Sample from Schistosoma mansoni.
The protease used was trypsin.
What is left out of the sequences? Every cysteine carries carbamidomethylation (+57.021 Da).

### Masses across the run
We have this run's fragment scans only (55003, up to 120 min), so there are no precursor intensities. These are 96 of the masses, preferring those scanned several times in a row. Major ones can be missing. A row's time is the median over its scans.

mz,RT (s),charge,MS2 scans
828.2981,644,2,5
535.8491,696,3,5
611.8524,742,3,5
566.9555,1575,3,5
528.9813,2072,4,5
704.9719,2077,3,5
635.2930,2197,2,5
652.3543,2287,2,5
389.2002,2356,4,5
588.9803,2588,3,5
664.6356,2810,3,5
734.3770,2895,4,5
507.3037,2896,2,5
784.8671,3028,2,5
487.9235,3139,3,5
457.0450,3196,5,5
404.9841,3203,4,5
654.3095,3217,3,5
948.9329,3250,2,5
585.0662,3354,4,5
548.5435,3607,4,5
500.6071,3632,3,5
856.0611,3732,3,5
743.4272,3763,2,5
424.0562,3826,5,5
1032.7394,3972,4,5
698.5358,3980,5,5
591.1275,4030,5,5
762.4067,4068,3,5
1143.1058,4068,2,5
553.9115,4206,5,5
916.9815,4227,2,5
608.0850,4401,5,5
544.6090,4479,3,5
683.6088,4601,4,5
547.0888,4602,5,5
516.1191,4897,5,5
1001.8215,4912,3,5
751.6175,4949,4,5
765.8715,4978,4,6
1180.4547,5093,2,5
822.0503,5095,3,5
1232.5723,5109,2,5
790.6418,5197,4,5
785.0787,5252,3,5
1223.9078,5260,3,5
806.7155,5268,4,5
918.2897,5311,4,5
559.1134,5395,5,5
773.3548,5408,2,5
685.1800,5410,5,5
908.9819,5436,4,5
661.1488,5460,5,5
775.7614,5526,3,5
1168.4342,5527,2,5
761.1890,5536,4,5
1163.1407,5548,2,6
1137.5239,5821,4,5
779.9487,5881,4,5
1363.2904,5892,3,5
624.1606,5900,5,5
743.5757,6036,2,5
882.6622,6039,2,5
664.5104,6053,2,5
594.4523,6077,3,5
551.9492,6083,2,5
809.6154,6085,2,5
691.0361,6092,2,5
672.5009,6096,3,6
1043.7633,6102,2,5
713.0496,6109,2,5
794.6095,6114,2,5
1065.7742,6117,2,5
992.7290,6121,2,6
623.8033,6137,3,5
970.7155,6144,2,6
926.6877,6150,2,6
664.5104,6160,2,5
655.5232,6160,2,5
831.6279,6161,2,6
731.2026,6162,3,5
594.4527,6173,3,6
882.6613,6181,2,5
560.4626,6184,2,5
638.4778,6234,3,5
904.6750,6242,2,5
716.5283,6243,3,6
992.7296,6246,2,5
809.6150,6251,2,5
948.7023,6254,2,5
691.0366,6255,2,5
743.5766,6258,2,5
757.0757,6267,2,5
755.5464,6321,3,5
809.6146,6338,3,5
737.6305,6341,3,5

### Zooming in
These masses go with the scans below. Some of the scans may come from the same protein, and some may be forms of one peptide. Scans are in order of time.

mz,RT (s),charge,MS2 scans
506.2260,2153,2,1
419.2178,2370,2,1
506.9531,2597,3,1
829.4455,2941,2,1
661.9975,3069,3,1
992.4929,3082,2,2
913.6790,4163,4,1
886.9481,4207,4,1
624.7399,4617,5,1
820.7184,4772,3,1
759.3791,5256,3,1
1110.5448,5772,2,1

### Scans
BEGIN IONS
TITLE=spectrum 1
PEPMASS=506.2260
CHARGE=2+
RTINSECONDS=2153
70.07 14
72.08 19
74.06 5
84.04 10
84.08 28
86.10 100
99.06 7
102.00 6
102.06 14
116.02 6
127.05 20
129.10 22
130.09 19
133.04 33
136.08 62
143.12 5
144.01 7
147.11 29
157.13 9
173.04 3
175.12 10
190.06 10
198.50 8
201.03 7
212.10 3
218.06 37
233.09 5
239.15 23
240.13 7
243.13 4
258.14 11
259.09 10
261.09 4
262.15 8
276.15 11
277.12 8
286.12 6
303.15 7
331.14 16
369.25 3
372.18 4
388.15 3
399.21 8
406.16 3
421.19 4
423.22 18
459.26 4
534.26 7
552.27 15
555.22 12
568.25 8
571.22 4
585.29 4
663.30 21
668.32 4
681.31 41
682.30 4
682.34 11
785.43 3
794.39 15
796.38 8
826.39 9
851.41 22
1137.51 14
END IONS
Peak assignments: y1 +K = 147.11, y2 +E = 276.15, y3 +F = 423.22, y4 +E = 552.27, y5 +E = 681.31, y6 +I = 794.39, y7 +G = 851.41, b2 +CG = 218.06, b3 +I = 331.14, y1-H2O = 129.10, y1-NH3 = 130.09, y2-H2O = 258.14, y4-H2O = 534.26, y5-H2O = 663.30, b5-H2O = 571.22, a1 = 133.04, a2 = 190.06, a3 = 303.15, int(IE) = 243.13, int(EE) = 259.09, int(EF) = 277.12, int(IEE) = 372.18, int(EEF-H2O) = 388.15, int(EEF) = 406.16, immonium E-H2O = 84.04, immonium K-NH3 = 84.08, immonium L/I = 86.10, immonium E = 102.06
Candidate: CGIEEFEK (99%)

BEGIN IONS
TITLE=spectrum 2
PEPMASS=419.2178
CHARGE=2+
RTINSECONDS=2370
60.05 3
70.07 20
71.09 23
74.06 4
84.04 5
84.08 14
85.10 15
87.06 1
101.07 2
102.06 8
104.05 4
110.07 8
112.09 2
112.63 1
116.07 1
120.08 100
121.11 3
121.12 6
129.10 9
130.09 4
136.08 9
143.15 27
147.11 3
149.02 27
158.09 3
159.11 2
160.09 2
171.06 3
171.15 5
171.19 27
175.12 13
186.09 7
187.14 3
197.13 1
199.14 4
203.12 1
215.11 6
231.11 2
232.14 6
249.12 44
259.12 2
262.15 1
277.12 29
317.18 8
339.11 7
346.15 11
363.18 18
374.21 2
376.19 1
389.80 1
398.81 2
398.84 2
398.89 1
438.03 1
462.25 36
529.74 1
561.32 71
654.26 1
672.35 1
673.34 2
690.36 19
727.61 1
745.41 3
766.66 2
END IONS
Peak assignments: y1 +R = 175.12, y2 +G = 232.14, y3 +M = 363.18, y4 +V = 462.25, y5 +V = 561.32, y6 +E = 690.36, b2 +FE = 277.12, b3 +V = 376.19, y1-NH3 = 158.09, y2-NH3 = 215.11, y3-NH3 = 346.15, y6-H2O = 672.35, a2 = 249.12, int(VV-CO) = 171.15, int(VV) = 199.14, immonium E-H2O = 84.04, immonium E = 102.06, immonium M = 104.05, immonium R-NH3 = 112.09, immonium F = 120.08
Candidate: FEVVMGR (99%)

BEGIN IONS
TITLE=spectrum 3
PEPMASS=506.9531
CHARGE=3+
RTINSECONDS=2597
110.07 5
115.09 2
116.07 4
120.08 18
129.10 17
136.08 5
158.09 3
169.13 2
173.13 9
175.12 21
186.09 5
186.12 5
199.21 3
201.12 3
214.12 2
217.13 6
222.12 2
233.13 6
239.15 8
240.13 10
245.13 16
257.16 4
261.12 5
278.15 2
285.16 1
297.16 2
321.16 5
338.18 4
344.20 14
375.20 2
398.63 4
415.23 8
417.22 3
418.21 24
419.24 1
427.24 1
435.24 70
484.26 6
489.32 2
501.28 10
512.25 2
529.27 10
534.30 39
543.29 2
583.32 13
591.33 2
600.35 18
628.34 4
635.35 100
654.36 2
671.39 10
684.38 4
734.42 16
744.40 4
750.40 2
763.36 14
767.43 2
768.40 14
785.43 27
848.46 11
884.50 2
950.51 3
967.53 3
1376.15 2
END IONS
Peak assignments: y1 +R = 175.12, y2 +Y = 338.18, y3 +P = 435.24, y4 +V = 534.30, y5 +T = 635.35, y6 +V = 734.42, y7 +N = 848.46, y10^2 +FVA = 583.32, b2 +KQ = 257.16, b4 +PF = 501.28, b5 +V = 600.35, b6 +A = 671.39, b7 +N = 785.43, b8 +V = 884.50, y1-NH3 = 158.09, y2-NH3 = 321.16, y3-H2O = 417.22, y3-NH3 = 418.21, b2-H2O = 239.15, b2-NH3 = 240.13, b2-H2O^2 = 120.08, b4-NH3 = 484.26, b6-NH3 = 654.36, b7-H2O = 767.43, b7-NH3 = 768.40, b9-H2O = 967.53, int(VT-CO) = 173.13, int(AN) = 186.09, int(NV-CO) = 186.12, int(VT) = 201.12, int(NV) = 214.12, int(PF-CO) = 217.13, int(PY-CO) = 233.13, int(PF) = 245.13, int(PY) = 261.12, int(VAN) = 285.16, int(PFV) = 344.20, int(PFVA) = 415.23, int(PFVAN) = 529.27, int(PFVANV) = 628.34, immonium Y = 136.08
Candidate: KQPFVANVTVPYR (99%)

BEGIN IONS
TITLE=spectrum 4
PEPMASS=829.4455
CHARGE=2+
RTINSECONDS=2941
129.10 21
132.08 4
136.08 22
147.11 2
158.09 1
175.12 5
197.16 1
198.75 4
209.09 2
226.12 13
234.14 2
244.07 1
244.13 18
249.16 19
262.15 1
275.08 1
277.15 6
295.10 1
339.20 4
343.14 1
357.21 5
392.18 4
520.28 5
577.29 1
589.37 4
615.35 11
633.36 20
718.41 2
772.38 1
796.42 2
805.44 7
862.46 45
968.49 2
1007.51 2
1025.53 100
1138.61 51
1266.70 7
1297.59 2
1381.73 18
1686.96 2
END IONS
Peak assignments: y1 +R = 175.12, y2 +S = 262.15, y5 +TLL = 589.37, y6 +E = 718.41, y7 +S = 805.44, y8 +G = 862.46, y9 +Y = 1025.53, y10 +L = 1138.61, y11 +K = 1266.70, y12 +D = 1381.73, b2 +YI = 277.15, b3 +D = 392.18, b4 +K = 520.28, b5 +L = 633.36, b6 +Y = 796.42, y1-NH3 = 158.09, b5-H2O = 615.35, a2 = 249.16, int(DK) = 244.13, int(IDK) = 357.21, immonium Y = 136.08
Candidate: YIDKLYGSETLLSR (99%)

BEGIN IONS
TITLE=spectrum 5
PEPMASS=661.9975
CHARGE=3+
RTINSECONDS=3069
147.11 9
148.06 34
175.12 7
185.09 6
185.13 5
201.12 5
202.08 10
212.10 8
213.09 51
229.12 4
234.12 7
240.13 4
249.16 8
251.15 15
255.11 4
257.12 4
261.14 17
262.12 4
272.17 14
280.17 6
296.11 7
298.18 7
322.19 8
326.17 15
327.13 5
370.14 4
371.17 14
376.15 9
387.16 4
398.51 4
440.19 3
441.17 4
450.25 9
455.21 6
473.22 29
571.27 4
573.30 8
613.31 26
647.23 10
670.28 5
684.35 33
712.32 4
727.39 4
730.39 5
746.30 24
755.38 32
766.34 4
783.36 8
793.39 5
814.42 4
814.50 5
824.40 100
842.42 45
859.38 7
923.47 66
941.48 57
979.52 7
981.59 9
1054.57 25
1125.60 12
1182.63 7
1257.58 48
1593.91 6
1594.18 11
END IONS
Peak assignments: y1 +E = 148.06, y2 +I = 261.14, y4 +PD = 473.22, y8 = 859.38, b2 +IH = 251.15, b3 +A = 322.19, b4 +Q = 450.25, b5 +Y = 613.31, b6 +A = 684.35, b7 +A = 755.38, b8 +S = 842.42, b9 +V = 941.48, b10 +L = 1054.57, b11 +A = 1125.60, b12 +G = 1182.63, y4-H2O = 455.21, b8-H2O = 824.40, b9-H2O = 923.47, a7 = 727.39, a8 = 814.42, int(PD-CO) = 185.09, int(LA) = 185.13, int(DI-CO) = 201.12, int(SN) = 202.08, int(NP) = 212.10, int(PD) = 213.09, int(DI) = 229.12, int(AGQ) = 257.12, int(PDI) = 326.17, int(NPD) = 327.13, int(GQSN) = 387.16
Candidate: IHAQYAASVLAGQSNPDIE (99%)

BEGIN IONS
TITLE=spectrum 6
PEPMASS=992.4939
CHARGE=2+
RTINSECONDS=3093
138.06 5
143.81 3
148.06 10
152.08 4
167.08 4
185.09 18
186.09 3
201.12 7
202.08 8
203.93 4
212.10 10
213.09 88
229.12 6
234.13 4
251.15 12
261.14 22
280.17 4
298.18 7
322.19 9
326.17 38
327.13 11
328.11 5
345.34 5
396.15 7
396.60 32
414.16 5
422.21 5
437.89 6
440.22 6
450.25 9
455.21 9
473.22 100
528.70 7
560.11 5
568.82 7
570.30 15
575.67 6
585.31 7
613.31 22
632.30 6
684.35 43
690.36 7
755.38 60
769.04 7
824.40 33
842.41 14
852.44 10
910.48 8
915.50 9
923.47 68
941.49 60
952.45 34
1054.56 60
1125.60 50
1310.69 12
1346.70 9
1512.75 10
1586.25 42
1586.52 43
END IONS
Same neutral mass as scan 5, at another charge and at about the same time. Shared peaks include scan 5's b7, b8, b9, b10, b11, y1, y2 and y4.
Peak assignments: y1 +E = 148.06, y2 +I = 261.14, y4 +PD = 473.22, b2 +IH = 251.15, b3 +A = 322.19, b4 +Q = 450.25, b5 +Y = 613.31, b6 +A = 684.35, b7 +A = 755.38, b8 +S = 842.41, b9 +V = 941.49, b10 +L = 1054.56, b11 +A = 1125.60, b13 +GQ = 1310.69, y4-H2O = 455.21, b8-H2O = 824.40, b9-H2O = 923.47, b14-H2O^2 = 690.36, a5 = 585.31, int(PD-CO) = 185.09, int(GQ) = 186.09, int(DI-CO) = 201.12, int(SN) = 202.08, int(NP) = 212.10, int(PD) = 213.09, int(DI) = 229.12, int(PDI) = 326.17, int(NPD) = 327.13, int(SNPD) = 414.16, int(NPDI) = 440.22
Candidate: IHAQYAASVLAGQSNPDIE (99%)

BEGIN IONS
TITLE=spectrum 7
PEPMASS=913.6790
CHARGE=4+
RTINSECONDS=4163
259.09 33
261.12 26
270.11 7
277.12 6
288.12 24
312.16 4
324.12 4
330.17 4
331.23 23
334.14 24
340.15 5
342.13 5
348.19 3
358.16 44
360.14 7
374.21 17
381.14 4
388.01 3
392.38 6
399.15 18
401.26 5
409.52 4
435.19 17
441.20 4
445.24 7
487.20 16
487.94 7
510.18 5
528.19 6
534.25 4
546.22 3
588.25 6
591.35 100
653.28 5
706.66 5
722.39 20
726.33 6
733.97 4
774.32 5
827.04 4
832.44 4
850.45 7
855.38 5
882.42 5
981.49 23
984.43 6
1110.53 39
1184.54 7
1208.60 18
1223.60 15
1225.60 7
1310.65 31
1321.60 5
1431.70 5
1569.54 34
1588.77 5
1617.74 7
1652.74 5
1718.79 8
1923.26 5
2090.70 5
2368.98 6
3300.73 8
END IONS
Peak assignments: y3 +IAK = 331.23, y5 +PY = 591.35, y6 +M = 722.39, y7 +Q = 850.45, y8 +M = 981.49, y9 +E = 1110.53, y11 +SI = 1310.65, b3 +DLE = 358.16, b4 +E = 487.20, b5 +T = 588.25, b7 +GE = 774.32, b3-H2O = 340.15, a3 = 330.17, int(PY) = 261.12, int(ETG-H2O) = 270.11, int(EF) = 277.12, int(ETG) = 288.12, int(GEF) = 334.14, int(EET-H2O) = 342.13, int(YIA) = 348.19, int(EET) = 360.14, int(PYI) = 374.21, int(TGEF) = 435.19, int(PYIA) = 445.24
Candidate: DLEETGEFVSLPLDRDEEEHSIEMQMPYIAK isolated at M+1 (90%)

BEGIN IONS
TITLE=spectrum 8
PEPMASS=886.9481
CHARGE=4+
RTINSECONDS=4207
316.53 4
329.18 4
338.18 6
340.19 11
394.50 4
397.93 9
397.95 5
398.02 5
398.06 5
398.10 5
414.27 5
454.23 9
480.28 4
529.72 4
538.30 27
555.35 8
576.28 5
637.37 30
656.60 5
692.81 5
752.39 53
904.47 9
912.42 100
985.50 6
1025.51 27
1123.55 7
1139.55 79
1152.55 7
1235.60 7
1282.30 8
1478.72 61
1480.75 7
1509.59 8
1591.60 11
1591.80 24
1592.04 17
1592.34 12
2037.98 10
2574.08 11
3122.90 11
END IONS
Peak assignments: y2 +YR = 338.18, y4 +SL = 538.30, y5 +V = 637.37, y6 +D = 752.39, y7 +C = 912.42, y8 +L = 1025.51, y9 +N = 1139.55, b3 +AKE = 329.18, b5 +LI = 555.35, b16^2 = 904.47, int(PEI) = 340.19, int(PEIN) = 454.23
Candidate: AKELITGISRPSYM[+15.9949]IMCVPEINLCDVSLYR (50%); else AKELITGISRPSYMIM[+15.9949]CVPEINLCDVSLYR (35%)
Same sequence; the site is what is uncertain.

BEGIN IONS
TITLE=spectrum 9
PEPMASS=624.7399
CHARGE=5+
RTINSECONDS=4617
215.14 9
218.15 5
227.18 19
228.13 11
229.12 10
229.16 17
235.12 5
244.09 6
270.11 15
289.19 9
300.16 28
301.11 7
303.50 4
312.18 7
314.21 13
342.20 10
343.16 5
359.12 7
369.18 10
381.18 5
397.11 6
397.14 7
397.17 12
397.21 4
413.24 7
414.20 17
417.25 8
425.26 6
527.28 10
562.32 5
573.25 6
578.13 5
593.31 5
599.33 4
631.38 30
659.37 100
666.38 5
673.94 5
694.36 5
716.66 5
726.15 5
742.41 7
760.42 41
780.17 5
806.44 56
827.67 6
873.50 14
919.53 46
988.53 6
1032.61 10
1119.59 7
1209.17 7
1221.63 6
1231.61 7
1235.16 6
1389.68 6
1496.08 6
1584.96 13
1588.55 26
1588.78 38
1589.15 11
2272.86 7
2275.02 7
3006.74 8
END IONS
Peak assignments: y2 +HR = 312.18, y3 +L = 425.26, y4 +H = 562.32, y5 +P = 659.37, y6 +F = 806.44, y7 +L = 919.53, y8 +I = 1032.61, y11^2 +ADL = 666.38, y15^2 = 873.50, b2 +IN = 228.13, b3 +D = 343.16, b4 +A = 414.20, b5 +I = 527.28, b10 = 1119.59, b4-NH3 = 397.17, int(LI) = 227.18, int(DL) = 229.12, int(PH) = 235.12, int(GPD) = 270.11, int(DAI) = 300.16, int(NDA) = 301.11, int(DLI) = 342.20, int(GPDV) = 369.18, int(LADL) = 413.24
Candidate: INDAIKGPYFTGPDVSLADLILFPHLHR (99%)
Further peaks fit a co-eluting peptide: SLLITINEDLETLQAAK (3+), giving y2 = 218.15, y3 = 289.19, b3 = 314.21, y4 = 417.25, y6 = 631.38, y7 = 760.42, y9 = 988.53

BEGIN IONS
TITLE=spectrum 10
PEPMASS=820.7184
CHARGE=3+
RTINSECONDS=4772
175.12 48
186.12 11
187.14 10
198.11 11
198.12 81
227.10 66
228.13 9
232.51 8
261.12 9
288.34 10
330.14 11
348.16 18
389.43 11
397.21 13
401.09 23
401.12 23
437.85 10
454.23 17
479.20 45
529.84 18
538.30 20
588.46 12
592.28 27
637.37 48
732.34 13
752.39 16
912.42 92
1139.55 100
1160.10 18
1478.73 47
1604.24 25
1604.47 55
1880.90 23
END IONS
Peak assignments: y1 +R = 175.12, y4 +SLY = 538.30, y5 +V = 637.37, y6 +D = 752.39, y7 +C = 912.42, y9 +NL = 1139.55, y12 +PEI = 1478.73, b3 +PSY = 348.16, b4 +M = 479.20, b5 +I = 592.28, b3-H2O = 330.14, int(PE) = 227.10, int(IN) = 228.13, int(PEIN) = 454.23
Candidate: PSYMIMCVPEINLCDVSLYR (99%)

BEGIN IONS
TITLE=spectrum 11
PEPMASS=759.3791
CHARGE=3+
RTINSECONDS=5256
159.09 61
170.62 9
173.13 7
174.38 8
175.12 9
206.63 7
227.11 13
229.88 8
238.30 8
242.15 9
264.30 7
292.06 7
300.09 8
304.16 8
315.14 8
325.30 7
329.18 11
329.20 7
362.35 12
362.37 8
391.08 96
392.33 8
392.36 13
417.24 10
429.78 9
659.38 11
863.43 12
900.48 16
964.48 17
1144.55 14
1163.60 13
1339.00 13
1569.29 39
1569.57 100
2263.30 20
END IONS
Peak assignments: y1 +R = 175.12, y2 +E = 304.16, y3 +I = 417.24, y5 +EL = 659.38, y7 +GM[+15.9949] = 863.43, y8 +T = 964.48, b3 +GAI = 242.15, y8-CH4SO = 900.48, y10-CH4SO = 1144.55, int(QSI) = 329.18, immonium W = 159.09
Candidate: GAIWQSIQALDETGM[+15.9949]ELIER (90%)

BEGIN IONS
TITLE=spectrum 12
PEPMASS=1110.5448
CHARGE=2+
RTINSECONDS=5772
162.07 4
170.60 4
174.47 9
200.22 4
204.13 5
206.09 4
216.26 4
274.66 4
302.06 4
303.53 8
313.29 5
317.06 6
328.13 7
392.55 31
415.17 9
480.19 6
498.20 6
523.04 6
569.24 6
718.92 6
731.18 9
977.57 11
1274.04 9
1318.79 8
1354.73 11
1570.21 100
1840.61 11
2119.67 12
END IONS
Peak assignments: y2 +GK = 204.13, y9 = 977.57, y12 +FET = 1354.73
Candidate: CALSTADFFETPLYSLSIGK (60%)

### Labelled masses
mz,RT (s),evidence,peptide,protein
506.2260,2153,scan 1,CGIEEFEK,Glutathione transferase (G4M1D8)
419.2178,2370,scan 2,FEVVMGR,Glutathione transferase (G4M1D8)
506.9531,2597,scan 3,KQPFVANVTVPYR,Glutathione transferase (G4M1D8)
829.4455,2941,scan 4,YIDKLYGSETLLSR,Glutathione transferase (G4M1D8)
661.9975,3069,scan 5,IHAQYAASVLAGQSNPDIE,Glutathione transferase (G4M1D8)
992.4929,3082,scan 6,IHAQYAASVLAGQSNPDIE,Glutathione transferase (G4M1D8)
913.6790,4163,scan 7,DLEETGEFVSLPLDRDEEEHSIEMQMPYIAK isolated at M+1,Protein MEMO1 (A0A3Q0KTB5)
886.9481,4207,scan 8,AKELITGISRPSYM[+15.9949]IMCVPEINLCDVSLYR (site uncertain),Glutathione transferase (G4M1D8)
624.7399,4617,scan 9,INDAIKGPYFTGPDVSLADLILFPHLHR,Glutathione transferase (G4M1D8)
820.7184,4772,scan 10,PSYMIMCVPEINLCDVSLYR,Glutathione transferase (G4M1D8)
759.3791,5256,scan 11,GAIWQSIQALDETGM[+15.9949]ELIER,Protein MEMO1 (A0A3Q0KTB5)
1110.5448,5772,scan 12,CALSTADFFETPLYSLSIGK (uncertain),"Protein MEMO1 (A0A3Q0KTB5), if the peptide is right"

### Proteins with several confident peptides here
- Scans 1, 2, 3, 4, 5, 6, 8, 9 and 10: 8 peptides of Glutathione transferase (G4M1D8). These scans cover residues 85-136, 142-176 and 210-241 of its 241 residues.
- Scans 7 and 11: 2 peptides of Protein MEMO1 (A0A3Q0KTB5). These scans cover residues 111-141 and 206-225 of its 298 residues. Scan 12 may belong here too.